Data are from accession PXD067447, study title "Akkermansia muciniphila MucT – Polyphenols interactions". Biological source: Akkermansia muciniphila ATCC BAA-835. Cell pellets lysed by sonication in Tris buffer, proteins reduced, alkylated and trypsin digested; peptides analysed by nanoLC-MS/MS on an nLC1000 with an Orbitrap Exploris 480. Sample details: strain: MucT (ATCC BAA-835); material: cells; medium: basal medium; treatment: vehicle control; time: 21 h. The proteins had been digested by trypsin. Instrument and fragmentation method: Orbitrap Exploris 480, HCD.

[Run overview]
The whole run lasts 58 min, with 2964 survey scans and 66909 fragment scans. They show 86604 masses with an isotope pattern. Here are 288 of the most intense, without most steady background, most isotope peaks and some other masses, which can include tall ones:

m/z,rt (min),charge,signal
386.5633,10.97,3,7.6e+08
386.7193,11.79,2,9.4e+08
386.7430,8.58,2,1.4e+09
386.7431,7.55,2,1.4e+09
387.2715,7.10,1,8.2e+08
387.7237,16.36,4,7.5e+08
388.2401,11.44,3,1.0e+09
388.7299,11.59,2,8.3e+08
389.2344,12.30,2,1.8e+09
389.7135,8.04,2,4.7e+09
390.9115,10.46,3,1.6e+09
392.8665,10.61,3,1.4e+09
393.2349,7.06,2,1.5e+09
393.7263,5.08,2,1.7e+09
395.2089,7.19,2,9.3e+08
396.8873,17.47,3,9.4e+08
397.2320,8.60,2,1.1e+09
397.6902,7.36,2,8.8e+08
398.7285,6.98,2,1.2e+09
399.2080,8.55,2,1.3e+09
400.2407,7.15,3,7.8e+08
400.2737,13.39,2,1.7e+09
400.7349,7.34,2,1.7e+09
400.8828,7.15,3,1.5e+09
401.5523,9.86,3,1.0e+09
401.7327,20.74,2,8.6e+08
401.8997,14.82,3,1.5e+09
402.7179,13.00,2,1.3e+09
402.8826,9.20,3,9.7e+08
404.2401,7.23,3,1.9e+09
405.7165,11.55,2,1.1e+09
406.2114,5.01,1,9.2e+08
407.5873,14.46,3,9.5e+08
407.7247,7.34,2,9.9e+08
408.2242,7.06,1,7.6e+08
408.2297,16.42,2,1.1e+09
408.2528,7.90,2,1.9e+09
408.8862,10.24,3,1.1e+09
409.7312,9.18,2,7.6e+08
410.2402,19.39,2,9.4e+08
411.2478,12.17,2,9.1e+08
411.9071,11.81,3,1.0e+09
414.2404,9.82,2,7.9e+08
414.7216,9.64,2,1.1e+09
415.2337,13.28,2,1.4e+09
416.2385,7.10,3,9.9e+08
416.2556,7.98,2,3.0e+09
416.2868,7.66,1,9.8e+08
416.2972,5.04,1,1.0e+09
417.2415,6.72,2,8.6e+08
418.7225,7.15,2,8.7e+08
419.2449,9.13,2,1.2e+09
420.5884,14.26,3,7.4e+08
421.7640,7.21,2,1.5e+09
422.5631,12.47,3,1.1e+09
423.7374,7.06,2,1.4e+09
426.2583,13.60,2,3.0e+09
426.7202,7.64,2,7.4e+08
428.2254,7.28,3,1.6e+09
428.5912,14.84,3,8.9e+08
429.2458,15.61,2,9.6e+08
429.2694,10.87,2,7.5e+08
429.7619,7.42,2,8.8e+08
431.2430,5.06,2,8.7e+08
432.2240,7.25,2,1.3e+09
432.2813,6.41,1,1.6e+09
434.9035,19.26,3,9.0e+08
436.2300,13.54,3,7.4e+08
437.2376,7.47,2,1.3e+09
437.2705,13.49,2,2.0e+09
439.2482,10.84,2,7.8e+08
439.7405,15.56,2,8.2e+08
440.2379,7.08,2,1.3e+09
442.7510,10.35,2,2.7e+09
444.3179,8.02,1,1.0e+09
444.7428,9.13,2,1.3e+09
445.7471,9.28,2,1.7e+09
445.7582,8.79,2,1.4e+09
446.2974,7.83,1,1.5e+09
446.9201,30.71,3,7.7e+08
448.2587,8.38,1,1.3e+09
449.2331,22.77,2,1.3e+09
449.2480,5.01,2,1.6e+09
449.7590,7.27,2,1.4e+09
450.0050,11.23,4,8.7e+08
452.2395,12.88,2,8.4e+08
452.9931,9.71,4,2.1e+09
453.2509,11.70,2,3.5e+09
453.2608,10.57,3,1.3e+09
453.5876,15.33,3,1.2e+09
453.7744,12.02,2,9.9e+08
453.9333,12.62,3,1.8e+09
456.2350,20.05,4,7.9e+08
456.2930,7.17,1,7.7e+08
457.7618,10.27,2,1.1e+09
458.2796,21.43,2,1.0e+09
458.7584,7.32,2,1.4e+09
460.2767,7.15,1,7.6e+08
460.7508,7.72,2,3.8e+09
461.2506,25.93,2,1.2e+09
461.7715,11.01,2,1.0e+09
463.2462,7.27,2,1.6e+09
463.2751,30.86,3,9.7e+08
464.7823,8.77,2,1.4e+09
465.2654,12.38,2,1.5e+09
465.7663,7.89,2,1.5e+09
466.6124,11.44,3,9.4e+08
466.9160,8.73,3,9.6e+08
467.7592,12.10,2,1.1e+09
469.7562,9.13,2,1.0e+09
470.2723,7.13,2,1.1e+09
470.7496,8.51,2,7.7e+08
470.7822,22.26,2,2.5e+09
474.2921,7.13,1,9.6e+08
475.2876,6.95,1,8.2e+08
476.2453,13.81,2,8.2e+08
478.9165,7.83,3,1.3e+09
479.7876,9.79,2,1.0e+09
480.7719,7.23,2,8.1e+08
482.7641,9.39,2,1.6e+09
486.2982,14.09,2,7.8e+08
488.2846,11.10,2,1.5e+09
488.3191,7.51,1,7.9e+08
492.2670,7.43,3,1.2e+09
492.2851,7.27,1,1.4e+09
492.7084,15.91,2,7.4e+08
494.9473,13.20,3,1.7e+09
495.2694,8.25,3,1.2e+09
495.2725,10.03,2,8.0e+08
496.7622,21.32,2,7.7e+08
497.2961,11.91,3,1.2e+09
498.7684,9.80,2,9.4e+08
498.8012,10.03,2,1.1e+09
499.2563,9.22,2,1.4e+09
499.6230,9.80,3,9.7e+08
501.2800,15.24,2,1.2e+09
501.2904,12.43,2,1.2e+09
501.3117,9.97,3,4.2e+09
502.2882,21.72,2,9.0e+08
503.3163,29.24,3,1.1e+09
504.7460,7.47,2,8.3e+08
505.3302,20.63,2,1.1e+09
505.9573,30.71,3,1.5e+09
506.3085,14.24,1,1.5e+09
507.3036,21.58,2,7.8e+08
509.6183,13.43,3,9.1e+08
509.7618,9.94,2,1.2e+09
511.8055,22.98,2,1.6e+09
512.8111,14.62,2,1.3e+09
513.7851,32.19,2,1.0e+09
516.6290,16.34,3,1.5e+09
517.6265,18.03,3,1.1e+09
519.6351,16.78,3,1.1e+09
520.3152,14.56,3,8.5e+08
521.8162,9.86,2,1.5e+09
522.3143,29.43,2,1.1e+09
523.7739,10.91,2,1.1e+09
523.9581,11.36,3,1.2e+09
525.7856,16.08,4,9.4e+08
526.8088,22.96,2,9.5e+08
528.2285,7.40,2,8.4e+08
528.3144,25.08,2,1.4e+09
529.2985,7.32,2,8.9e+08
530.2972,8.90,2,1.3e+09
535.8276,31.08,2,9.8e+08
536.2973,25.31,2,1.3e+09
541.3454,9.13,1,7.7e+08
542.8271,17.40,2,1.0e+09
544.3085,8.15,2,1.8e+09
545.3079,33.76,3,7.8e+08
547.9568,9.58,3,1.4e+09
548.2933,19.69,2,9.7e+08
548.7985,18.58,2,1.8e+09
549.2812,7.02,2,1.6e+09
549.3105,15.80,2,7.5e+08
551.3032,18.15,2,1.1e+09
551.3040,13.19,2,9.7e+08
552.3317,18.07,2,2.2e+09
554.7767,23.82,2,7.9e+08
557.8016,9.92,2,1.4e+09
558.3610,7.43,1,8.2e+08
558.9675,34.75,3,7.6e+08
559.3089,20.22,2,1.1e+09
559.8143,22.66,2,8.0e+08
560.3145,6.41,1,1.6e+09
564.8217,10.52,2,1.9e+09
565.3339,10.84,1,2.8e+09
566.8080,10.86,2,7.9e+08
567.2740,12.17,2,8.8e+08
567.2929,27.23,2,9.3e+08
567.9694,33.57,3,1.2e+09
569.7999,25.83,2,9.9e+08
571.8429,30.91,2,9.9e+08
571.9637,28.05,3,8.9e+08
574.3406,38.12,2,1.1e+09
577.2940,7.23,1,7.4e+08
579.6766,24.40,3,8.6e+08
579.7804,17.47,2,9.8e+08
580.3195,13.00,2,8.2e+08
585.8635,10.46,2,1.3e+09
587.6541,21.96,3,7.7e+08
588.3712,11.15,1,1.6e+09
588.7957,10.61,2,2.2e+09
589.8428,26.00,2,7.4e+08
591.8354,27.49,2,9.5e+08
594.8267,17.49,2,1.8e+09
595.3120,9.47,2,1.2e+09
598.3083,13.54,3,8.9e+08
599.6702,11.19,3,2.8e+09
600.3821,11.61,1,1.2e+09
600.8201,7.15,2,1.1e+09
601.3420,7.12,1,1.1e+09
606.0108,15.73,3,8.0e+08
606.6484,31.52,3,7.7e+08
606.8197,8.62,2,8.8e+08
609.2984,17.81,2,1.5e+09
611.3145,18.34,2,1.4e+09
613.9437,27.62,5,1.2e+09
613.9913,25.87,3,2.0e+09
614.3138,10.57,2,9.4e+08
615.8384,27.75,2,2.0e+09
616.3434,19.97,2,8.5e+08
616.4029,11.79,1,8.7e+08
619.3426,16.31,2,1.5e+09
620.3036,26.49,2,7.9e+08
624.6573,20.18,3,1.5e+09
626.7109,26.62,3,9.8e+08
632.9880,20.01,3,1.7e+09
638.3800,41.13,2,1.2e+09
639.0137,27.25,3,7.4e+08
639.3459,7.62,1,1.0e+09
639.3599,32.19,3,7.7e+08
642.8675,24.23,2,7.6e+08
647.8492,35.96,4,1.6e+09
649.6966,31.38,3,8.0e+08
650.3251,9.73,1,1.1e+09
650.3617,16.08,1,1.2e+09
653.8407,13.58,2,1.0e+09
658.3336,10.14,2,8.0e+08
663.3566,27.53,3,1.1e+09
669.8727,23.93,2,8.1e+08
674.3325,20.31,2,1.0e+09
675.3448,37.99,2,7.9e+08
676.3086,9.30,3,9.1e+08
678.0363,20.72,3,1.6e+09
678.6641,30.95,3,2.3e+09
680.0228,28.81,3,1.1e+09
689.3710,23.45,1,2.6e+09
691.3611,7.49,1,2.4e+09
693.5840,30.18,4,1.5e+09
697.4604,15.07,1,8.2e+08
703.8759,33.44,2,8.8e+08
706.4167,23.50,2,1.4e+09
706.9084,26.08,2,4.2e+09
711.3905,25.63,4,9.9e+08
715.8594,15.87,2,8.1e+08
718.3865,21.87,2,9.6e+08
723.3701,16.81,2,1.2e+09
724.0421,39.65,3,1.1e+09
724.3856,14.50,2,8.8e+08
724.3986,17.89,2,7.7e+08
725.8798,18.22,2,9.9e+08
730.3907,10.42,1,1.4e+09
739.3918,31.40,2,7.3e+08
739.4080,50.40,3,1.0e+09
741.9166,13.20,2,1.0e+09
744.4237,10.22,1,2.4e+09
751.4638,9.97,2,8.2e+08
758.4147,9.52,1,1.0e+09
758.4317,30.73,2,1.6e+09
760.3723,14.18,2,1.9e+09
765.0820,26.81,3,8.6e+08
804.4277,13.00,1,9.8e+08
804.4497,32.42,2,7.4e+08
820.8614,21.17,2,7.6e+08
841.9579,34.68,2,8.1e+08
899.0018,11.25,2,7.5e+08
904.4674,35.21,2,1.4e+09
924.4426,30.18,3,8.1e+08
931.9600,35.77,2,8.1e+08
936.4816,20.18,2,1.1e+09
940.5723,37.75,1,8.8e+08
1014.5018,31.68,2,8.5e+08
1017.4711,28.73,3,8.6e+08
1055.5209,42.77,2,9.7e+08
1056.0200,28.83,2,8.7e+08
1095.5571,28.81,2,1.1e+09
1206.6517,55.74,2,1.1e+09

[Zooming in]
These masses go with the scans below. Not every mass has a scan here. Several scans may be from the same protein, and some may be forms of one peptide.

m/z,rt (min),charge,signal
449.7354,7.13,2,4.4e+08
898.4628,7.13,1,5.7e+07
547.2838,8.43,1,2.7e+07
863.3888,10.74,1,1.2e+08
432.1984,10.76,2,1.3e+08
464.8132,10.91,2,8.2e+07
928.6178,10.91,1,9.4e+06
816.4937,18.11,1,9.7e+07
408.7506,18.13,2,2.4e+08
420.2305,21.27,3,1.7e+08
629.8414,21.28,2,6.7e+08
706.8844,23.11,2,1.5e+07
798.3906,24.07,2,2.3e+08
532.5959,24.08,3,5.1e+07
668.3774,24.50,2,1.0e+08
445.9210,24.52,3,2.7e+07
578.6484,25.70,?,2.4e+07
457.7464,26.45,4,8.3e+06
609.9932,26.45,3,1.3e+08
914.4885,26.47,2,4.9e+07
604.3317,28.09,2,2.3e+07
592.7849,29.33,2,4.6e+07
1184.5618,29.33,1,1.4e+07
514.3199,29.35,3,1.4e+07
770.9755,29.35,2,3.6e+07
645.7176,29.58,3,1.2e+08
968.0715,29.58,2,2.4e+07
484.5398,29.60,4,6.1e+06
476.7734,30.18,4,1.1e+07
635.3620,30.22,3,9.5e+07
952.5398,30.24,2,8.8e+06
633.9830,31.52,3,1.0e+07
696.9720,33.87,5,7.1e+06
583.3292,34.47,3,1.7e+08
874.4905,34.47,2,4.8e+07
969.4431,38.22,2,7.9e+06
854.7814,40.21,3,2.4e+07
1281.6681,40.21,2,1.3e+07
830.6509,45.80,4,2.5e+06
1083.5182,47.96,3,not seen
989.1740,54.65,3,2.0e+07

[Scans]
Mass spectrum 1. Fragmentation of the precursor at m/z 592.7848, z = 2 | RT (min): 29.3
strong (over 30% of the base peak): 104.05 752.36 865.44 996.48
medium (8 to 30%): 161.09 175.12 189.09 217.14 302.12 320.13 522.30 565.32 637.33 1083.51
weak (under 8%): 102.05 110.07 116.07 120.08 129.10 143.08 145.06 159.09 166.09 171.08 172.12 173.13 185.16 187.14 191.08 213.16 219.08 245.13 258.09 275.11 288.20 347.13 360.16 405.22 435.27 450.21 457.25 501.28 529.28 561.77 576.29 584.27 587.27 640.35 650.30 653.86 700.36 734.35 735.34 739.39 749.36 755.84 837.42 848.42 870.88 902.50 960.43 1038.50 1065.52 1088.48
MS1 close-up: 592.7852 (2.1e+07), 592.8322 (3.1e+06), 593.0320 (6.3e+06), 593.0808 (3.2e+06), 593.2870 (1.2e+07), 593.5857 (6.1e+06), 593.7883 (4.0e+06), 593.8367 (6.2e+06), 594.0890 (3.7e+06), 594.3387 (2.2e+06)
Ranked matches:
- TSMIDDSFIR, 0.99
From: Carbamoyl phosphate synthase large chain (carB, B2UPH5)
Annotated peaks:
imm M 104.05
imm F 120.08
a2 161.09
b2-H2O 171.08
y1 175.12
b2 189.09
internal SM-CO 191.08
internal MI-CO 217.14
internal SM 219.08
internal MI 245.13
y2 288.20
b3-H2O 302.12
b3 320.13
internal MID 360.16
y3 435.27
y4 522.30
p-NH3++ 584.27
y5 637.33
y6-H2O 734.35
y6-NH3 735.34
y6 752.36
y7 865.44
y8 996.48
y9 1083.51

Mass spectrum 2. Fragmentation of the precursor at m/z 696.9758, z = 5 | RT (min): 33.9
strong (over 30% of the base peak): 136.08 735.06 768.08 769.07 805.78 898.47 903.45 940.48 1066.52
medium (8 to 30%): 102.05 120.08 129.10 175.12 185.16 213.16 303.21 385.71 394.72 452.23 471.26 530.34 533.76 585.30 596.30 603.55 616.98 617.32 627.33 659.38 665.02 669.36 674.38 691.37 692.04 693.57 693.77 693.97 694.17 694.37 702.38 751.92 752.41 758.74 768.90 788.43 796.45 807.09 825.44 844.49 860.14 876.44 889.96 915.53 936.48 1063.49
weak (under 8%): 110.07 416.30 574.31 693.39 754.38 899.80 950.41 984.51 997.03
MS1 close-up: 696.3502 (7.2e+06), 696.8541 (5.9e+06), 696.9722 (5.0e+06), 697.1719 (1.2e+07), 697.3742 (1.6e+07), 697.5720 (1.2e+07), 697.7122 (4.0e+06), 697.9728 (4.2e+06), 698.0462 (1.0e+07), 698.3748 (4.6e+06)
Ranked matches:
- RIGYPVMVRPSFVLGGRGMEVIYDEENLKR, 0.90
From: Carbamoyl phosphate synthase large chain (carB, B2UPH5)
Annotated peaks:
imm E 102.05
imm F 120.08
imm Y 136.08
y1 175.12
internal VL-CO 185.16
internal VL 213.16
y2 303.21
y6-H2O++ 385.71
y6++ 394.72
y3 416.30
y7++ 452.23
y4 530.34
y8++ 533.76
y5 659.38
b12-H2O++ 693.39
p-NH3^5 693.57
p-NH3^5 isotope 693.77
p-NH3^5 2nd isotope 693.97
p-NH3^5 3rd isotope 694.17
b12++ 702.38
b20+++ 735.06
b13++ 751.92
b21+++ 768.08
y6 788.43
b22+++ 805.78
b23+++ 860.14
y14++ 876.44
b24+++ 898.47
y7 903.45
b26+++ 984.51
y8 1066.52

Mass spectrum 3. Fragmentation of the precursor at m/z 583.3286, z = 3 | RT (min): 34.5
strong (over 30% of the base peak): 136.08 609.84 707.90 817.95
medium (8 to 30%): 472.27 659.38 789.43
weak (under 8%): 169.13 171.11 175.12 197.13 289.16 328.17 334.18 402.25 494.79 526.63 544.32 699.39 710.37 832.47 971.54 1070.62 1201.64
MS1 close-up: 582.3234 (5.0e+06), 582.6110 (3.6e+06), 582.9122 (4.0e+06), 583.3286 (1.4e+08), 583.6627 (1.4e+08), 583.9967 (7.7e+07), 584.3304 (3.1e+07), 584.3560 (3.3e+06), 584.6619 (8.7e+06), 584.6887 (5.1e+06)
Ranked matches:
- IGYPVMVRPSFVLGGR, 0.99
From: Carbamoyl phosphate synthase large chain (carB, B2UPH5)
Annotated peaks:
imm Y 136.08
internal PV-CO 169.13
b2 171.11
y1 175.12
internal PV 197.13
y3 289.16
internal PVM 328.17
b3 334.18
y4 402.25
y13+++ 472.27
y14+++ 526.63
y10++ 544.32
y11++ 609.84
y12++ 659.38
y13-NH3++ 699.39
y13++ 707.90
y14++ 789.43
y15++ 817.95
y8 832.47
y9-NH3 971.54
y10-NH3 1070.62
y11-NH3 1201.64

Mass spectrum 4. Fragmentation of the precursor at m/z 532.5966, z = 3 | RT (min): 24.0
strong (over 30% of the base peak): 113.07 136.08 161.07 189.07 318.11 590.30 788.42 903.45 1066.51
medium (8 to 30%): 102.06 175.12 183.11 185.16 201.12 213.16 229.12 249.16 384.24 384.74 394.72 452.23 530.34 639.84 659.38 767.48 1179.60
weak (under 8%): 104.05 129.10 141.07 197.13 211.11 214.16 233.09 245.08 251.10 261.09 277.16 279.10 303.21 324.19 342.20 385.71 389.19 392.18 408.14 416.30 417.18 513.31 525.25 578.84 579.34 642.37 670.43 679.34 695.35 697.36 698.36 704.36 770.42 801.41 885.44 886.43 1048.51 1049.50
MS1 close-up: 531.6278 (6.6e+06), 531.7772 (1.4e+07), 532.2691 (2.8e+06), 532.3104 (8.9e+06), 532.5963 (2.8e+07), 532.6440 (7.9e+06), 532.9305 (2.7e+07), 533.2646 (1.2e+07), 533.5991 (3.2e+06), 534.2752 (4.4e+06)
Against scan 2, this peptide measures about 1885.07 Da lighter. Shared peaks include scan 2's y3, y4, y5, y6, y6++, y7, y7++ and y8.
Ranked matches:
- GMEVIYDEENLKR, 0.99
From: Carbamoyl phosphate synthase large chain (carB, B2UPH5)
Annotated peaks:
imm E 102.06
imm M 104.05
imm Y 136.08
a2 161.07
y1 175.12
internal VI-CO 185.16
b2 189.07
internal EV-CO 201.12
internal EV-H2O 211.11
internal VI 213.16
internal EV 229.12
internal ME-CO 233.09
internal DE 245.08
internal IY-CO 249.16
internal YD-CO 251.10
internal ME 261.09
internal IY 277.16
internal YD 279.10
y2 303.21
b3 318.11
internal EVI-H2O 324.19
internal EVI 342.20
y6-H2O++ 385.71
a4 389.19
internal IYD 392.18
y6++ 394.72
internal YDE 408.14
y3 416.30
b4 417.18
y7++ 452.23
y4-NH3 513.31
y8-NH3++ 525.25
y4 530.34
y9++ 590.30
y10++ 639.84
y5 659.38
y11-H2O++ 695.35
y11++ 704.36
y6-H2O 770.42
y6 788.42
y7-H2O 885.44
y7-NH3 886.43
y7 903.45
y8-H2O 1048.51
y8-NH3 1049.50
y8 1066.51
y9 1179.60

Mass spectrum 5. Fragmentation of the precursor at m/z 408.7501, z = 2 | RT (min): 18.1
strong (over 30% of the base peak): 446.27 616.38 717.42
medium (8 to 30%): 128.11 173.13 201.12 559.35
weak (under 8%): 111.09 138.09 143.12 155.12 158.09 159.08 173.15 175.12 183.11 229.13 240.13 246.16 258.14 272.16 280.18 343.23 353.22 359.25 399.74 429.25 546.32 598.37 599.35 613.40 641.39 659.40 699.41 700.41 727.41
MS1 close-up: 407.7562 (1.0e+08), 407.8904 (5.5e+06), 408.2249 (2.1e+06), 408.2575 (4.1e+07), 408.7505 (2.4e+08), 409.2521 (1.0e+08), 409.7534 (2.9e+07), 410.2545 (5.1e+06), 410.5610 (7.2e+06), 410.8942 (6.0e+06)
Ranked matches:
- VTGISLAR, 0.99
From: Carbamoyl phosphate synthase large chain (carB, B2UPH5)
Annotated peaks:
y1-NH3 158.09
internal TG 159.08
a2 173.13
y1 175.12
b2-H2O 183.11
b2 201.12
y2-NH3 229.13
b3-H2O 240.13
y2 246.16
b3 258.14
internal TGI 272.16
y5++ 280.18
b4-H2O 353.22
p-H2O++ 399.74
y4-NH3 429.25
y4 446.27
y5 559.35
y6-H2O 598.37
y6-NH3 599.35
y6 616.38
y7-H2O 699.41
y7 717.42

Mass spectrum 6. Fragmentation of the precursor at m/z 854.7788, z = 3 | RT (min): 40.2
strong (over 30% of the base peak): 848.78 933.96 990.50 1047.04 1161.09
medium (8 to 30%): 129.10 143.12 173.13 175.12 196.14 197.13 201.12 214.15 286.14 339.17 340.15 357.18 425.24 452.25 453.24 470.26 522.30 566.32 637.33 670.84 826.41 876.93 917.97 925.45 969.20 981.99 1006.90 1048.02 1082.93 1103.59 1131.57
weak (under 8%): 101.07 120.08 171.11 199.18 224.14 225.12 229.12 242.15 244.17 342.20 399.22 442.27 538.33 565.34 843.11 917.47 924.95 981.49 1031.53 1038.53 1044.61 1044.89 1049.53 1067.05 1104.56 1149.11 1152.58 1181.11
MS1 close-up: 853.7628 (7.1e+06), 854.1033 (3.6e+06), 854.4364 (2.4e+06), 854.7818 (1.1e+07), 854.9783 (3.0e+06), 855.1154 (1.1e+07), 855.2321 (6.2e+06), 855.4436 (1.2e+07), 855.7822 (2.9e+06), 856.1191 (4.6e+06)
Relative to scan 1, this peptide measures about 1377.76 Da heavier. The peaks in common include scan 1's y1, y4 and y5.
Ranked matches:
- QIDLIINTPVDRTSMIDDSFIR, 0.99
From: Carbamoyl phosphate synthase large chain (carB, B2UPH5)
Annotated peaks:
a1 101.07
imm F 120.08
y1 175.12
internal PV 197.13
internal ID-CO 201.12
a2 214.15
b2-H2O 224.14
b2-NH3 225.12
internal ID 229.12
b2 242.15
b3-H2O 339.17
b3-NH3 340.15
internal IDL 342.20
b3 357.18
b4-H2O 452.25
b4-NH3 453.24
b4 470.26
y4 522.30
b5-H2O 565.34
b5-NH3 566.32
y5 637.33
y11++ 670.84
y14++ 826.41
p-H2O+++ 848.78
y15++ 876.93
y16-H2O++ 924.95
y16-NH3++ 925.45
y16++ 933.96
y17-H2O++ 981.49
y17-NH3++ 981.99
y17++ 990.50
y18-NH3++ 1038.53
y18++ 1047.04
y19++ 1103.59
y20-NH3++ 1152.58
y20++ 1161.09

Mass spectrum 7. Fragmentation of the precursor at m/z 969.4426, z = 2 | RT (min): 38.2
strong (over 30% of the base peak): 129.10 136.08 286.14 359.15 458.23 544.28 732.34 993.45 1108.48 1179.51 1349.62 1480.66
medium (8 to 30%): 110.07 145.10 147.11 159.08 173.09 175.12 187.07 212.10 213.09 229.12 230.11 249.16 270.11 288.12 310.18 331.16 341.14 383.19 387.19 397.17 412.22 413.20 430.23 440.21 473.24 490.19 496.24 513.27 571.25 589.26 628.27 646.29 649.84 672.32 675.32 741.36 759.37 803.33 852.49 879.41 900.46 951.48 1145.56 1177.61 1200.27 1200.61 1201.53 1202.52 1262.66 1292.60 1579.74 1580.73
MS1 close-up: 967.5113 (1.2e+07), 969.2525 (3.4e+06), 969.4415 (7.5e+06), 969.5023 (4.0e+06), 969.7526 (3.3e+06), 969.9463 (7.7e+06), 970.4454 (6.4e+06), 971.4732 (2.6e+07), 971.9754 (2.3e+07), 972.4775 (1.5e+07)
Ranked matches:
- ATGEVMGIADNFGMAYYK, 0.99
From: Carbamoyl phosphate synthase large chain (carB, B2UPH5)
Annotated peaks:
y1-H2O 129.10
imm Y 136.08
a2 145.10
y1 147.11
internal TG 159.08
b2 173.09
internal GE 187.07
b3-H2O 212.10
internal EV 229.12
b3 230.11
internal TGE-H2O 270.11
internal GEV 286.14
internal TGE 288.12
y2 310.18
a4 331.16
b4-H2O 341.14
b4 359.15
internal TGEV 387.19
a5 430.23
b5-H2O 440.21
b5 458.23
y3 473.24
y4 544.28
b6 589.26
b7-H2O 628.27
b7 646.29
y5 675.32
y6 732.34
b8-H2O 741.36
b8 759.37
y7 879.41
y8 993.45
y9 1108.48
y10 1179.51
y11 1292.60
y12 1349.62
y13 1480.66
y14 1579.74
y14 isotope 1580.73

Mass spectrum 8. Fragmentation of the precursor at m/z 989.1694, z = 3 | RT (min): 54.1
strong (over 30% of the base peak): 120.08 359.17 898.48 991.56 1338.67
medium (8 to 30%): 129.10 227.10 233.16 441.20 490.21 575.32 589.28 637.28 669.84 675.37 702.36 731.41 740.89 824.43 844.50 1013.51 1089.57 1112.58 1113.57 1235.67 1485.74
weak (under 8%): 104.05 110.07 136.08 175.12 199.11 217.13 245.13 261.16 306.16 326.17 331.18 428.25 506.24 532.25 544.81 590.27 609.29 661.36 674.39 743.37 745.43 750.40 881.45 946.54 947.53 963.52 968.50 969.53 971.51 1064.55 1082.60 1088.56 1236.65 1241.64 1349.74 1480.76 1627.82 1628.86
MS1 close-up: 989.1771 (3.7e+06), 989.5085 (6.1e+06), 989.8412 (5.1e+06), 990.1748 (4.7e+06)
Ranked matches:
- FIGVKEAVFPFNMFPEVDPVLGPEMR, 0.99
From: Carbamoyl phosphate synthase large chain (carB, B2UPH5)
Annotated peaks:
imm M 104.05
imm F 120.08
y1 175.12
internal PE-CO 199.11
internal FP-CO 217.13
internal PE 227.10
a2 233.16
internal FP 245.13
b2 261.16
y2 306.16
internal PEV 326.17
internal PFN 359.17
internal VKEA 428.25
internal PEVD 441.20
internal PFNM 490.21
internal FPFN 506.24
y4 532.25
b10++ 544.81
y5 589.28
internal PFNMF 637.28
y12++ 669.84
b6 674.39
b12++ 675.37
y6 702.36
b13++ 740.89
y13++ 743.37
b7 745.43
b8 844.50
y8-NH3 881.45
y8 898.48
b17-NH3++ 968.50
b9 991.56
y9 1013.51
y10 1112.58
y11 1241.64
y12 1338.67
b12 1349.74
b13 1480.76
y13 1485.74
b14 1627.82

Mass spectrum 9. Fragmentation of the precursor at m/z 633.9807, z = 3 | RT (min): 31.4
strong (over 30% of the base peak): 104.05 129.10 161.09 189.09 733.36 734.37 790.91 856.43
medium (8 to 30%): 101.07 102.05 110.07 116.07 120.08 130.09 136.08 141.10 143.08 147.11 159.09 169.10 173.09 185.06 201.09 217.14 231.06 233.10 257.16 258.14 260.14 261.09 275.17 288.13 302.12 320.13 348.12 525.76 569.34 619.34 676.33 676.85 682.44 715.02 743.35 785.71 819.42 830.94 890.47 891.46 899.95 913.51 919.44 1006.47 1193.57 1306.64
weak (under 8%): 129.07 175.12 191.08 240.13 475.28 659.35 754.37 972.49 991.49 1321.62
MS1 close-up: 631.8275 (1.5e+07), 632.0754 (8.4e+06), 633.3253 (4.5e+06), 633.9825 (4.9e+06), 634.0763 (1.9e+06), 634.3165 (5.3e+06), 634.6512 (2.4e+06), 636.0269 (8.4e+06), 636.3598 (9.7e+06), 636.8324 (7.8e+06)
Ranked matches:
- TSMIDDSFIRMQSIQK, 0.99
From: Carbamoyl phosphate synthase large chain (carB, B2UPH5)
Annotated peaks:
imm Q 101.07
imm M 104.05
imm F 120.08
y1-H2O 129.10
y1-NH3 130.09
y1 147.11
a2 161.09
b2 189.09
internal DD 231.06
y2-H2O 257.16
y2-NH3 258.14
y2 275.17
b3-H2O 302.12
b3 320.13
y4 475.28
y10++ 619.34
y11++ 676.85
y12++ 734.37
y13++ 790.91
y14++ 856.43
y15++ 899.95

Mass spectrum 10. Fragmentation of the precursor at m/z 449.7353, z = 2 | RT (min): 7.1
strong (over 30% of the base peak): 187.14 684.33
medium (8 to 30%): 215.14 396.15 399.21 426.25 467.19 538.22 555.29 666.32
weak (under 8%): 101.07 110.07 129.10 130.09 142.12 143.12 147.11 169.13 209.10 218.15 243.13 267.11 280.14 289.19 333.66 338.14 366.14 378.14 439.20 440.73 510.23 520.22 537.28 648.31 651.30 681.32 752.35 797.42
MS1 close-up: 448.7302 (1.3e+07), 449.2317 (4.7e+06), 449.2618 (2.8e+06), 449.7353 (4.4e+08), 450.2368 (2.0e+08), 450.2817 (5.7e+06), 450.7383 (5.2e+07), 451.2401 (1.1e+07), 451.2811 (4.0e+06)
Ranked matches:
- TIEEHAAK, 0.99
From: Carbamoyl phosphate synthase large chain (carB, B2UPH5)
Annotated peaks:
imm H 110.07
y1-H2O 129.10
y1-NH3 130.09
y1 147.11
a2 187.14
internal HA 209.10
b2 215.14
y2 218.15
internal IE 243.13
internal EH 267.11
internal HAA 280.14
y3 289.19
y6-H2O++ 333.66
internal EHA 338.14
internal EEH-H2O 378.14
internal EEH 396.15
y7++ 399.21
y4 426.25
p-H2O++ 440.73
internal EEHA 467.19
y5-H2O 537.28
y5 555.29
y6-H2O 666.32
b6 681.32
y6 684.33
b7 752.35
y7 797.42

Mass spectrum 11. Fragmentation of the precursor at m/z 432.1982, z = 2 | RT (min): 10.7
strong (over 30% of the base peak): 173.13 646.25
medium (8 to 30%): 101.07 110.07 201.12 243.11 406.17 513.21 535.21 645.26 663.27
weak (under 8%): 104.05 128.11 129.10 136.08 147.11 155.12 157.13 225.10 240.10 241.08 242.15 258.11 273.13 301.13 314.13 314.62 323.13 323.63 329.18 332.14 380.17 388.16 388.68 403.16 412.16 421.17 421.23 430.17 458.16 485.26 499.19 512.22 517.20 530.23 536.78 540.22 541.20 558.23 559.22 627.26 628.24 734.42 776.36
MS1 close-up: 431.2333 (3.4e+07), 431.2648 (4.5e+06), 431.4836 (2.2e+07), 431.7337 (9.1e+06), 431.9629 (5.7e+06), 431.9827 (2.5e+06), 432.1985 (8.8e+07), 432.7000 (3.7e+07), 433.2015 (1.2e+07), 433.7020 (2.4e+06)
Ranked matches:
- SLQEYHS, 0.99
From: Carbamoyl phosphate synthase large chain (carB, B2UPH5)
Annotated peaks:
imm Q 101.07
imm H 110.07
imm Y 136.08
a2 173.13
b2 201.12
y2-H2O 225.10
internal QE-H2O 240.10
internal LQ 242.15
y2 243.11
internal QE 258.11
internal YH-CO 273.13
internal YH 301.13
y5-H2O++ 323.13
b3 329.18
y5++ 332.14
y6-NH3++ 380.17
y3-H2O 388.16
y6++ 388.68
internal QEY-H2O 403.16
y3 406.17
internal EYH-H2O 412.16
internal QEY 421.17
internal EYH 430.17
y4-H2O 517.20
y4 535.21
internal QEYH 558.23
y5-H2O 645.26
y5-NH3 646.25
y5 663.27
y6 776.36

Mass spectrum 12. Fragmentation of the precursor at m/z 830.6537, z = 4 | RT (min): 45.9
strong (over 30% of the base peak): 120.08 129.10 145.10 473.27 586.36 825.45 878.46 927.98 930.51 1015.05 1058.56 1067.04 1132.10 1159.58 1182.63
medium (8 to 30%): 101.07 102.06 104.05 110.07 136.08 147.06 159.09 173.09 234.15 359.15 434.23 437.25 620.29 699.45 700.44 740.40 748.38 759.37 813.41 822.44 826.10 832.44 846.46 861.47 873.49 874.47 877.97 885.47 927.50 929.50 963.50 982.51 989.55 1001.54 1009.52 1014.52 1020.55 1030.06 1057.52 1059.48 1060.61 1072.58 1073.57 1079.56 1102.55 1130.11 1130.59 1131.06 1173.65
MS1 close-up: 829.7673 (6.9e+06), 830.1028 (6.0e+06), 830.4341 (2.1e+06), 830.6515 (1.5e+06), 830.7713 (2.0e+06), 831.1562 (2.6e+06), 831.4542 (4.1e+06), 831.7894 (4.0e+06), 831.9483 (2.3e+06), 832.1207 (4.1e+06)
Ranked matches:
- ATGEVMGIADNFGMAYYKAQEAAGC(pam)ILPTAGK, 0.40
From: Carbamoyl phosphate synthase large chain (carB, B2UPH5), if the peptide is right
Annotated peaks:
imm Q 101.07
imm E 102.06
imm M 104.05
imm F 120.08
y1-H2O 129.10
imm Y 136.08
a2 145.10
b2 173.09
b4 359.15
y8++ 437.25
y5 473.27
y6 586.36
y7 699.45
b8 759.37
y16++ 846.46
y8 873.49
y17++ 927.98
y9 930.51
y18++ 963.50
y10 1001.54
y20++ 1057.52
b11 1059.48
y11 1072.58
y21++ 1131.06

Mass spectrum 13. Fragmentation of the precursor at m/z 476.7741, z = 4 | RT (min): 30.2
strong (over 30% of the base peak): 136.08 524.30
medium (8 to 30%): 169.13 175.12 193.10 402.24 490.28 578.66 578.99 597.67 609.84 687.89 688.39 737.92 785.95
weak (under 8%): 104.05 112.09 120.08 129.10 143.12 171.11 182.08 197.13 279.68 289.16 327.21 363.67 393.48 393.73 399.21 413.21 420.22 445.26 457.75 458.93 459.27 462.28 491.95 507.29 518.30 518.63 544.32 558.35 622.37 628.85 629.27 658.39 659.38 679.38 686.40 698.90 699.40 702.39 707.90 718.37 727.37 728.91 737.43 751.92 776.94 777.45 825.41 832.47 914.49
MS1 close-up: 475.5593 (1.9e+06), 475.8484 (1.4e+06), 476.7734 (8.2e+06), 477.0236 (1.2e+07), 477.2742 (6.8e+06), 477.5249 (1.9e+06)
Ranked matches: unknown

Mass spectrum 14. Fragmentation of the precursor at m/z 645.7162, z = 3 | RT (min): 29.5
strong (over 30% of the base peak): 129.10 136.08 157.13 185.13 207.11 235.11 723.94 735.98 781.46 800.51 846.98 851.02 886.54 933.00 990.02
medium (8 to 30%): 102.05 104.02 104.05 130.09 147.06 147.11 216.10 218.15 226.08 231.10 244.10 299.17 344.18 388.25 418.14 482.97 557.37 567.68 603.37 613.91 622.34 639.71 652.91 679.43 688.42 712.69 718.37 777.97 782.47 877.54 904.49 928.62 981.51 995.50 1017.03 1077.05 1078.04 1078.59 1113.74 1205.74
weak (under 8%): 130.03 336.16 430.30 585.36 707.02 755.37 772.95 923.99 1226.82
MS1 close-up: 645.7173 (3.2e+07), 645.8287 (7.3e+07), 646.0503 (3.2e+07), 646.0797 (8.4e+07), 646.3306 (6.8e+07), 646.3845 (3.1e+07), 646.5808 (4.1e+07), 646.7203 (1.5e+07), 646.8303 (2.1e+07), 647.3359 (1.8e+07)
Ranked matches:
- YATEIMLGKKLKELGLK, 0.99
From: Carbamoyl phosphate synthase large chain (carB, B2UPH5)
Annotated peaks:
imm E 102.05
imm M 104.05
y1-H2O 129.10
y1-NH3 130.09
imm Y 136.08
y1 147.11
a2 207.11
b2 235.11
b3 336.16
internal TEI 344.18
y4 430.30
y10++ 557.37
y15+++ 567.68
y11++ 613.91
p-H2O+++ 639.71
y12++ 679.43
y13++ 735.98
y14++ 800.51
y15++ 851.02
y16-H2O++ 877.54
y16++ 886.54
y8 928.62
y10 1113.74
y11 1226.82

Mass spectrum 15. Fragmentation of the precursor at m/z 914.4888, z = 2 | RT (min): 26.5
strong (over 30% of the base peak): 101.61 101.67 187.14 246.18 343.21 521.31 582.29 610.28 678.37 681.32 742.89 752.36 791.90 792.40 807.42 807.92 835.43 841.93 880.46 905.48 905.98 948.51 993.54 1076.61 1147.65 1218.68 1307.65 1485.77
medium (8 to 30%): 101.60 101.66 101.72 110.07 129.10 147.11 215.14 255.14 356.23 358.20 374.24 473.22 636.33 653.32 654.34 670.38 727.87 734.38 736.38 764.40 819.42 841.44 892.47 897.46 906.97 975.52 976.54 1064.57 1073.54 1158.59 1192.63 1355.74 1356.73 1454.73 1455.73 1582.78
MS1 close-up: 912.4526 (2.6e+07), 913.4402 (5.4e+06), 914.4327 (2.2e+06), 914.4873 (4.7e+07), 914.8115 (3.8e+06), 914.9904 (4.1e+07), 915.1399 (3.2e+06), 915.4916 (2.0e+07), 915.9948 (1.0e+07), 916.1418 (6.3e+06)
Against scan 10, the neutral mass is about 929.51 Da heavier. The peaks in common include that scan's b2, b6, b7 and y1. Shifted by that mass: that scan's y2 to 1147.65 (y10 here), y3 to 1218.68 (y11 here), y4 to 1355.74 (y12 here).
Ranked matches:
- TIEEHAAKIAQDFQVK, 0.99
From: Carbamoyl phosphate synthase large chain (carB, B2UPH5)
Annotated peaks:
imm H 110.07
y1-H2O 129.10
y1 147.11
a2 187.14
b2 215.14
y2 246.18
y3-H2O 356.23
y3 374.24
b4 473.22
y4 521.31
a5 582.29
b5 610.28
y5 636.33
a6 653.32
b12++ 654.34
y12++ 678.37
b6 681.32
b13++ 727.87
y13-NH3++ 734.38
y13++ 742.89
b7 752.36
y6 764.40
b14++ 791.90
b14++ isotope 792.40
y14++ 807.42
y14++ isotope 807.92
y7 835.43
b8 880.46
p-H2O++ 905.48
p-H2O++ isotope 905.98
y8 948.51
b9-H2O 975.52
b9 993.54
b10 1064.57
y9 1076.61
y10 1147.65
b11 1192.63
y11 1218.68
b12 1307.65
y12 1355.74
b13 1454.73
b13 isotope 1455.73
b14 1582.78

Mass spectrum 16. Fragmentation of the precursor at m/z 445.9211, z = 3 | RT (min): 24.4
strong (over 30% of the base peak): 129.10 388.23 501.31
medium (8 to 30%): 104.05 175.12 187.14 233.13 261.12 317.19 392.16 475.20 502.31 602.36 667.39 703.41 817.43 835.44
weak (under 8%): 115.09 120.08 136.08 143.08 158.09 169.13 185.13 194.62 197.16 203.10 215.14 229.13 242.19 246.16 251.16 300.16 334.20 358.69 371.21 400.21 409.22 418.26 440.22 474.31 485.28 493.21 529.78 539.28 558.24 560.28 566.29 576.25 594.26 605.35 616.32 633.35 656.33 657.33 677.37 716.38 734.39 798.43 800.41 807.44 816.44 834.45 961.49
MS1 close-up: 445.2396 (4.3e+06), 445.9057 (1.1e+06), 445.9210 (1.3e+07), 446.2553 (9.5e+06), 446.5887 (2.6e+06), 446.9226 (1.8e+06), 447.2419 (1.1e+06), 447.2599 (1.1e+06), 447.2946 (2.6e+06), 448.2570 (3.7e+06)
Ranked matches:
- KIPYMTTIAAAR, 0.99
From: Carbamoyl phosphate synthase large chain (carB, B2UPH5)
Annotated peaks:
imm M 104.05
internal AA-CO 115.09
imm Y 136.08
internal AA 143.08
y1-NH3 158.09
y1 175.12
internal IA 185.13
internal TI-CO 187.14
internal TT 203.10
internal TI 215.14
y2-NH3 229.13
internal PY-CO 233.13
b2 242.19
y2 246.16
y5++ 251.16
internal PY 261.12
y3-NH3 300.16
y3 317.19
b6-H2O++ 358.69
y4-NH3 371.21
y4 388.23
internal PYM 392.16
b7-H2O++ 409.22
a4 474.31
b4-NH3 485.28
internal PYMT 493.21
y5 501.31
b4 502.31
internal PYMTT 594.26
y6 602.36
a5 605.35
b5-NH3 616.32
b5 633.35
y7 703.41
b6-H2O 716.38
b6 734.39
a7 807.44
y8-H2O 816.44
b7-H2O 817.43
y8 834.45
b7 835.44

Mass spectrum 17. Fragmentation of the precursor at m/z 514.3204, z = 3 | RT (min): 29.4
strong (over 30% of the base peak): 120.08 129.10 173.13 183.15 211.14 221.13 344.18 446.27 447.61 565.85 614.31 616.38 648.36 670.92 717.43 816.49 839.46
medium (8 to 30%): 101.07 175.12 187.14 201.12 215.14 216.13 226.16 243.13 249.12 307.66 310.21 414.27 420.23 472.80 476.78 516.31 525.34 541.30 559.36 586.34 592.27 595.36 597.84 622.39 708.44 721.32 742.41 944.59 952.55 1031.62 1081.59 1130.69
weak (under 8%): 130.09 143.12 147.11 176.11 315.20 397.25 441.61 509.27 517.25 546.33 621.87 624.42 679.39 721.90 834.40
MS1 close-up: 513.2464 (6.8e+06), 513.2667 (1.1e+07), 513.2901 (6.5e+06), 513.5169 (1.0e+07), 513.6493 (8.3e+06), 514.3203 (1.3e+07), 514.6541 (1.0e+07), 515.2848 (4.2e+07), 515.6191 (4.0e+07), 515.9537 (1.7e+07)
Relative to scan 5, this peptide measures about 724.45 Da heavier. Recurring here: that scan's y1, y4, y5, y6 and y7.
Ranked matches:
- TVPIVSKVTGISLAR, 0.99
From: Carbamoyl phosphate synthase large chain (carB, B2UPH5)
Annotated peaks:
a2 173.13
y1 175.12
b2 201.12
internal VPI 310.21
internal VSK 315.20
internal PIVS 397.25
internal VSKV 414.27
y4 446.27
y13+++ 447.61
y9++ 472.80
y10++ 516.31
internal PIVSK 525.34
y5 559.36
y11++ 565.85
y6 616.38
y12++ 622.39
y13++ 670.92
y7 717.43
y8 816.49
y9 944.59
y10 1031.62
y11 1130.69
Likely interfering peptide: TFTLELPKPPSGEK/3 at m/z 515.28, with y1 147.11, b2 249.12, y6 614.31, y7 742.41, y8 839.46, y9 952.55, y10 1081.59

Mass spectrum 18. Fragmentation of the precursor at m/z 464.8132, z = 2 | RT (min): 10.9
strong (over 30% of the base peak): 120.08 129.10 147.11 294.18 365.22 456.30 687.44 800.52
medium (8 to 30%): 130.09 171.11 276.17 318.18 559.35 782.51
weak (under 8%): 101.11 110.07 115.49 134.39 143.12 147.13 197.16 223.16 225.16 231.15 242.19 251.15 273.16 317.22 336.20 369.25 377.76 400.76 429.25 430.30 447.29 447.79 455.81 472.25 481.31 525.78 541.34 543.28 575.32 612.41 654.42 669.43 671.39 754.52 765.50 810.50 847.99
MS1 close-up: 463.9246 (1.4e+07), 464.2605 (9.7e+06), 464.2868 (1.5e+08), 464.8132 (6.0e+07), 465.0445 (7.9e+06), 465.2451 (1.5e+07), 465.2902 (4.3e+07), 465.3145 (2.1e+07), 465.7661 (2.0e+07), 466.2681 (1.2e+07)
Ranked matches:
- KLKELGLK, 0.99
From: Carbamoyl phosphate synthase large chain (carB, B2UPH5)
Annotated peaks:
a1 101.11
y1-H2O 129.10
y1-NH3 130.09
y1 147.11
b2-NH3 225.16
b2 242.19
y3 317.22
y7++ 400.76
y4 430.30
p-H2O++ 455.81
p-NH3++ 456.30
b4-H2O 481.31
y5-H2O 541.34
y5 559.35
b5 612.41
b6 669.43
y6 687.44
a7 754.52
b7 782.51
y7 800.52

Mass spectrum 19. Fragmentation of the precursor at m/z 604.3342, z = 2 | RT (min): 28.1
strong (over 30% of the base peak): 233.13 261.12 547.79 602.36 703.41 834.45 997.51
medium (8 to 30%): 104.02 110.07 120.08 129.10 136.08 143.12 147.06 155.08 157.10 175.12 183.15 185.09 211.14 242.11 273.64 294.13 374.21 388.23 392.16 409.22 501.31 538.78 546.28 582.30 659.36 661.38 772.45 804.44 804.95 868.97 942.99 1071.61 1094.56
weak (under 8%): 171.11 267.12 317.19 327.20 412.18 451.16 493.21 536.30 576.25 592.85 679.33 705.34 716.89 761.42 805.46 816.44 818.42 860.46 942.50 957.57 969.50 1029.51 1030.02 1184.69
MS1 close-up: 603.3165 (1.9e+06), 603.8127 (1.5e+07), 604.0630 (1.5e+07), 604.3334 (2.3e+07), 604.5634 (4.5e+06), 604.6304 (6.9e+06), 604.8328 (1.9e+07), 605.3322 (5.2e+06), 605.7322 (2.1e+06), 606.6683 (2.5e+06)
Compared with scan 16, this peptide measures about 128.09 Da lighter. Shared peaks include scan 16's y1, y3, y4, y5, y6, y7 and y8.
Ranked matches:
- IPYMTTIAAAR, 0.90
From: Carbamoyl phosphate synthase large chain (carB, B2UPH5)
Annotated peaks:
imm Y 136.08
y1 175.12
a2 183.15
b2 211.14
internal PY-CO 233.13
internal PY 261.12
y3 317.19
internal IAAA 327.20
b3 374.21
y4 388.23
internal PYM 392.16
internal PYMT 493.21
y5 501.31
y10-H2O++ 538.78
y10++ 547.79
y6 602.36
y7 703.41
y8-H2O 816.44
y8 834.45
y9 997.51
y10 1094.56

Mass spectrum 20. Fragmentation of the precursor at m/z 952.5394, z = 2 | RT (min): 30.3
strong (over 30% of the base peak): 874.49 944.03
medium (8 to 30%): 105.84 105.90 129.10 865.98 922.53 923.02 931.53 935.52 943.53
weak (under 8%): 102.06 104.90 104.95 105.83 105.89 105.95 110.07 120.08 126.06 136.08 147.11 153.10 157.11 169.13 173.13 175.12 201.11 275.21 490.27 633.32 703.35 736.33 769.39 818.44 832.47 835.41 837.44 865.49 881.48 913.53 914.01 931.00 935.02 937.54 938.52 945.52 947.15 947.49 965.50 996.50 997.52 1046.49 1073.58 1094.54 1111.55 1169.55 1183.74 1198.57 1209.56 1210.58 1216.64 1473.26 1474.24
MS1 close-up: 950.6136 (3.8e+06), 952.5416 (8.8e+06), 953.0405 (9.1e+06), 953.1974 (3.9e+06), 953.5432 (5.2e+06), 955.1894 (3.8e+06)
Relative to scan 3, this peptide measures about 156.10 Da heavier. Shared peaks include that scan's y1 and y8. Shifted by that mass: scan 3's b3 to 490.27 (b4 here).
Ranked matches:
- RIGYPVMVRPSFVLGGR, 0.90
From: Carbamoyl phosphate synthase large chain (carB, B2UPH5)
Annotated peaks:
imm F 120.08
imm Y 136.08
y1-H2O 157.11
y1 175.12
b4 490.27
y8 832.47
y16-NH3++ 865.98
y16++ 874.49
p-H2O++ 943.53
p-NH3++ 944.03

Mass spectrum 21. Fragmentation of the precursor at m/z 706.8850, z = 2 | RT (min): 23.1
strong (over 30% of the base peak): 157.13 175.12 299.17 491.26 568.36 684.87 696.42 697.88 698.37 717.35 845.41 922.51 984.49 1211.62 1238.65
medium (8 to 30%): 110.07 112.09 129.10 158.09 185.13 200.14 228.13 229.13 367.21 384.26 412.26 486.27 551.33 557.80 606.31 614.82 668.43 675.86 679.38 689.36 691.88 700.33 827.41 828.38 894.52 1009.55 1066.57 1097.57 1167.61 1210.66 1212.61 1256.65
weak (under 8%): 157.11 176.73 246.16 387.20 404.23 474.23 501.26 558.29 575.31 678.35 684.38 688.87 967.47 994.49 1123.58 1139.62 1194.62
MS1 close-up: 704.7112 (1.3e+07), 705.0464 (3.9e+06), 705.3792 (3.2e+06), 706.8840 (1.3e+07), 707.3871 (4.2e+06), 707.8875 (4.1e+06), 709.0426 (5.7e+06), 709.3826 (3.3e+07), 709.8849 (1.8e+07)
Ranked matches:
- ALNIRQPESGTAR, 0.99
From: Carbamoyl phosphate synthase large chain (carB, B2UPH5)
Annotated peaks:
imm R-NH3 112.09
y1-H2O 157.11
a2 157.13
y1-NH3 158.09
y1 175.12
b2 185.13
internal LN-CO 200.14
internal LN 228.13
y2-NH3 229.13
y2 246.16
b3 299.17
a4 384.26
y4-NH3 387.20
y4 404.23
b4 412.26
y5-NH3 474.23
y5 491.26
y9++ 501.26
b5-NH3 551.33
y10++ 557.80
b5 568.36
b11-H2O++ 575.31
y11-NH3++ 606.31
y11++ 614.82
b6-NH3 679.38
b6 696.42
p-H2O++ 697.88
p-NH3++ 698.37
y7-NH3 700.33
y7 717.35
y8-H2O 827.41
y8-NH3 828.38
y8 845.41
a8 894.52
b8 922.51
y9-NH3 984.49
b9 1009.55
b10 1066.57
y10-NH3 1097.57
a11 1139.62
b11 1167.61
a12 1210.66
b12 1238.65

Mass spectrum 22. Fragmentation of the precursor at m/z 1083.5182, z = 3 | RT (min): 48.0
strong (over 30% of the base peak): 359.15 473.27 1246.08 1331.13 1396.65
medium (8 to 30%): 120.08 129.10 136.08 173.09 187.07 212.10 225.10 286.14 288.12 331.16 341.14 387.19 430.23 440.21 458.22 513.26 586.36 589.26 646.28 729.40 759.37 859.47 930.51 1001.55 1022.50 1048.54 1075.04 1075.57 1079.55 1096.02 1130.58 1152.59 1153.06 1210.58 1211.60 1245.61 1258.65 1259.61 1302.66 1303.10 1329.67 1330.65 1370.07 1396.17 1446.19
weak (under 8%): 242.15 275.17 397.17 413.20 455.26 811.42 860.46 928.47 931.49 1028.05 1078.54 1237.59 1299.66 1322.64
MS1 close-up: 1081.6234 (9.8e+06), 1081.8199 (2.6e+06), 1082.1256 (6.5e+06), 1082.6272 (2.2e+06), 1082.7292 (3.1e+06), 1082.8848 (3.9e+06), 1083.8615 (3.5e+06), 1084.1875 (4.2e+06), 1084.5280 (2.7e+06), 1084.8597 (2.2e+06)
Compared with scan 7, the neutral mass is about 1310.66 Da heavier. The peaks in common include scan 7's b2, b4, b5, b6, b7 and b8.
Ranked matches:
- ATGEVMGIADNFGMAYYKAQEAAGCILPTAGK, 0.99
From: Carbamoyl phosphate synthase large chain (carB, B2UPH5)
Annotated peaks:
imm F 120.08
y1-H2O 129.10
imm Y 136.08
b2 173.09
internal GE 187.07
b3-H2O 212.10
internal GIA 242.15
y3 275.17
internal GEV 286.14
internal TGE 288.12
a4 331.16
b4-H2O 341.14
b4 359.15
internal TGEV 387.19
y9++ 430.23
b5-H2O 440.21
y5-H2O 455.26
b5 458.22
y5 473.27
y6 586.36
b6 589.26
b7 646.28
y15++ 729.40
b8 759.37
y9 859.47
y10 930.51
y11 1001.55
y12 1130.58
y24++ 1245.61
y13 1258.65
y14 1329.67
y26++ 1330.65
y27++ 1396.17

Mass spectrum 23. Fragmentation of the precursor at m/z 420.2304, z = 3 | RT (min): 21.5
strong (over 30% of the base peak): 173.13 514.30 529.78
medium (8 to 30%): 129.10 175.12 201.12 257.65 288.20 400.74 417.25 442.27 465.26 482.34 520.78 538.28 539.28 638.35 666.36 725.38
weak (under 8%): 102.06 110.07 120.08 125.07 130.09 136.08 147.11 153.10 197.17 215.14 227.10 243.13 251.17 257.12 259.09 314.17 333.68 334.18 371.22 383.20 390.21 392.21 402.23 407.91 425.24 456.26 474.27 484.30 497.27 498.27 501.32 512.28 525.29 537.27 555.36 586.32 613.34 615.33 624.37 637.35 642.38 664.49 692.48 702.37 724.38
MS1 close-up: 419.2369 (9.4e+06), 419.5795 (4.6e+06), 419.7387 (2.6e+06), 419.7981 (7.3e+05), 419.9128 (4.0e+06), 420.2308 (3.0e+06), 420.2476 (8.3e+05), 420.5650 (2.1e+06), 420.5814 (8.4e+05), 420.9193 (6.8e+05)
Ranked matches:
- SLEEAVELGRR, 0.99
From: Carbamoyl phosphate synthase large chain (carB, B2UPH5)
Annotated peaks:
imm E 102.06
a2 173.13
y1 175.12
b2 201.12
internal LE-CO 215.14
internal LE 243.13
y4++ 251.17
internal EE 259.09
y7++ 400.74
y8-H2O++ 456.26
y8++ 465.26
y4-NH3 484.30
y4 501.32
y9-H2O++ 520.78
y9++ 529.78
y10++ 586.32
y5-NH3 613.34
Likely interfering peptide: KLEALSTPELR/3 at m/z 419.58, with y2 288.20, y3 417.25, b4 442.27, y4 514.30, b6 642.38, y6 702.37

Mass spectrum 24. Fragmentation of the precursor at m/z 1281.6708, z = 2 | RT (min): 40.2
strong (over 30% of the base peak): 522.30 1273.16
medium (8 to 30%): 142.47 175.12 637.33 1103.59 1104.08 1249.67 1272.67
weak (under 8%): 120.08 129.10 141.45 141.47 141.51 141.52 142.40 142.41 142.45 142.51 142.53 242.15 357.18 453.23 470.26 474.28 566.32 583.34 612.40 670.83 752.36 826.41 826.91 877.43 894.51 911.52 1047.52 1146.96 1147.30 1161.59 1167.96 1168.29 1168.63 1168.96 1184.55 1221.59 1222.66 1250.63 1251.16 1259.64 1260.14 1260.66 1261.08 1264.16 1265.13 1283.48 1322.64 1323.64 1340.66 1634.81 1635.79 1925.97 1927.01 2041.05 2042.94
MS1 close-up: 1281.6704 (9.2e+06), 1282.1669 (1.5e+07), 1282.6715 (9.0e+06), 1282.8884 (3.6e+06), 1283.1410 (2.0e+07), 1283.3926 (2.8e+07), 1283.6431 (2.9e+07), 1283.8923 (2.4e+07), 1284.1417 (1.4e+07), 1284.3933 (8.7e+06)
Same neutral mass as scan 6, in a different charge state and at about the same time. Shared peaks include that scan's b3, b4, y1, y4, y5, y11++, y14++ and y19++.
Ranked matches:
- QIDLIINTPVDRTSMIDDSFIR, 0.99
From: Carbamoyl phosphate synthase large chain (carB, B2UPH5)
Annotated peaks:
imm F 120.08
y1 175.12
b2 242.15
b3 357.18
b4-NH3 453.23
b4 470.26
y4 522.30
b5-NH3 566.32
b5 583.34
y5 637.33
y11++ 670.83
y6 752.36
y14++ 826.41
y14++ isotope 826.91
b8 911.52
y19++ 1103.59
y10 1184.55
b11 1222.66
p-H2O++ 1272.67
p-NH3++ 1273.16
y11-H2O 1322.64
y11-NH3 1323.64
y11 1340.66
y14-NH3 1634.81
b17 1925.97
b18 2041.05

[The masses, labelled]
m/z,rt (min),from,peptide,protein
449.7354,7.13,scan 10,TIEEHAAK,carB
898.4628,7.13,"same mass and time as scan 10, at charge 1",TIEEHAAK,carB
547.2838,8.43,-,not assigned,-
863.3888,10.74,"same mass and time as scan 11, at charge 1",SLQEYHS,carB
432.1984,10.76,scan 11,SLQEYHS,carB
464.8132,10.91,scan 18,KLKELGLK,carB
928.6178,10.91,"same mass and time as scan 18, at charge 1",KLKELGLK,carB
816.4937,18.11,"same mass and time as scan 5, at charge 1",VTGISLAR,carB
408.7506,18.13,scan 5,VTGISLAR,carB
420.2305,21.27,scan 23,SLEEAVELGRR,carB
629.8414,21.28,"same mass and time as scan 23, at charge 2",SLEEAVELGRR,carB
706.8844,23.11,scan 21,ALNIRQPESGTAR,carB
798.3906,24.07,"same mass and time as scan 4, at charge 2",GMEVIYDEENLKR,carB
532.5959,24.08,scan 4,GMEVIYDEENLKR,carB
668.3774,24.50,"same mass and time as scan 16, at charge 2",KIPYMTTIAAAR,carB
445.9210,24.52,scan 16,KIPYMTTIAAAR,carB
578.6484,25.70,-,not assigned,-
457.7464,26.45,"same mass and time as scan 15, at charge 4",TIEEHAAKIAQDFQVK,carB
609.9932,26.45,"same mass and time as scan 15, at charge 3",TIEEHAAKIAQDFQVK,carB
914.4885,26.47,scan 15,TIEEHAAKIAQDFQVK,carB
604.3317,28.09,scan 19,IPYMTTIAAAR,carB
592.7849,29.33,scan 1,TSMIDDSFIR,carB
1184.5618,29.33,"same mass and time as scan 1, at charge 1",TSMIDDSFIR,carB
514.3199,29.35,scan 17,TVPIVSKVTGISLAR,carB
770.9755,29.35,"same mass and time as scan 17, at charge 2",TVPIVSKVTGISLAR,carB
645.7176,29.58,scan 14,YATEIMLGKKLKELGLK,carB
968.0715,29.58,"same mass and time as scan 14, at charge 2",YATEIMLGKKLKELGLK,carB
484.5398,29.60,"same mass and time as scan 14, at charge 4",YATEIMLGKKLKELGLK,carB
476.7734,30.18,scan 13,not assigned,-
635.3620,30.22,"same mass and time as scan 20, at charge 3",RIGYPVMVRPSFVLGGR,carB
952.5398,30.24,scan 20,RIGYPVMVRPSFVLGGR,carB
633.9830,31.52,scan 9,TSMIDDSFIRMQSIQK,carB
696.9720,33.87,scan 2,RIGYPVMVRPSFVLGGRGMEVIYDEENLKR,carB
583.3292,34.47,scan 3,IGYPVMVRPSFVLGGR,carB
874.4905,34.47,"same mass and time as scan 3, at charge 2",IGYPVMVRPSFVLGGR,carB
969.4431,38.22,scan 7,ATGEVMGIADNFGMAYYK,carB
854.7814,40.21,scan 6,QIDLIINTPVDRTSMIDDSFIR,carB
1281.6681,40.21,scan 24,QIDLIINTPVDRTSMIDDSFIR,carB
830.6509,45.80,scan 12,ATGEVMGIADNFGMAYYKAQEAAGC(pam)ILPTAGK (only a guess),"carB, if the peptide is right"
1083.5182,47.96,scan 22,ATGEVMGIADNFGMAYYKAQEAAGCILPTAGK,carB
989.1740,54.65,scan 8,FIGVKEAVFPFNMFPEVDPVLGPEMR,carB

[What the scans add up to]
- Scans 1, 2, 3, 4, 5, 6, 7, 8, 9, 10, 11, 14, 15, 16, 17, 18, 19, 20, 21, 22, 23 and 24: 21 peptides of Carbamoyl phosphate synthase large chain (carB, B2UPH5). These scans cover residues 677-729, 801-816, 842-873, 879-936, 1001-1040 and 1058-1064 of its 1064 residues. Scan 12 may belong here too.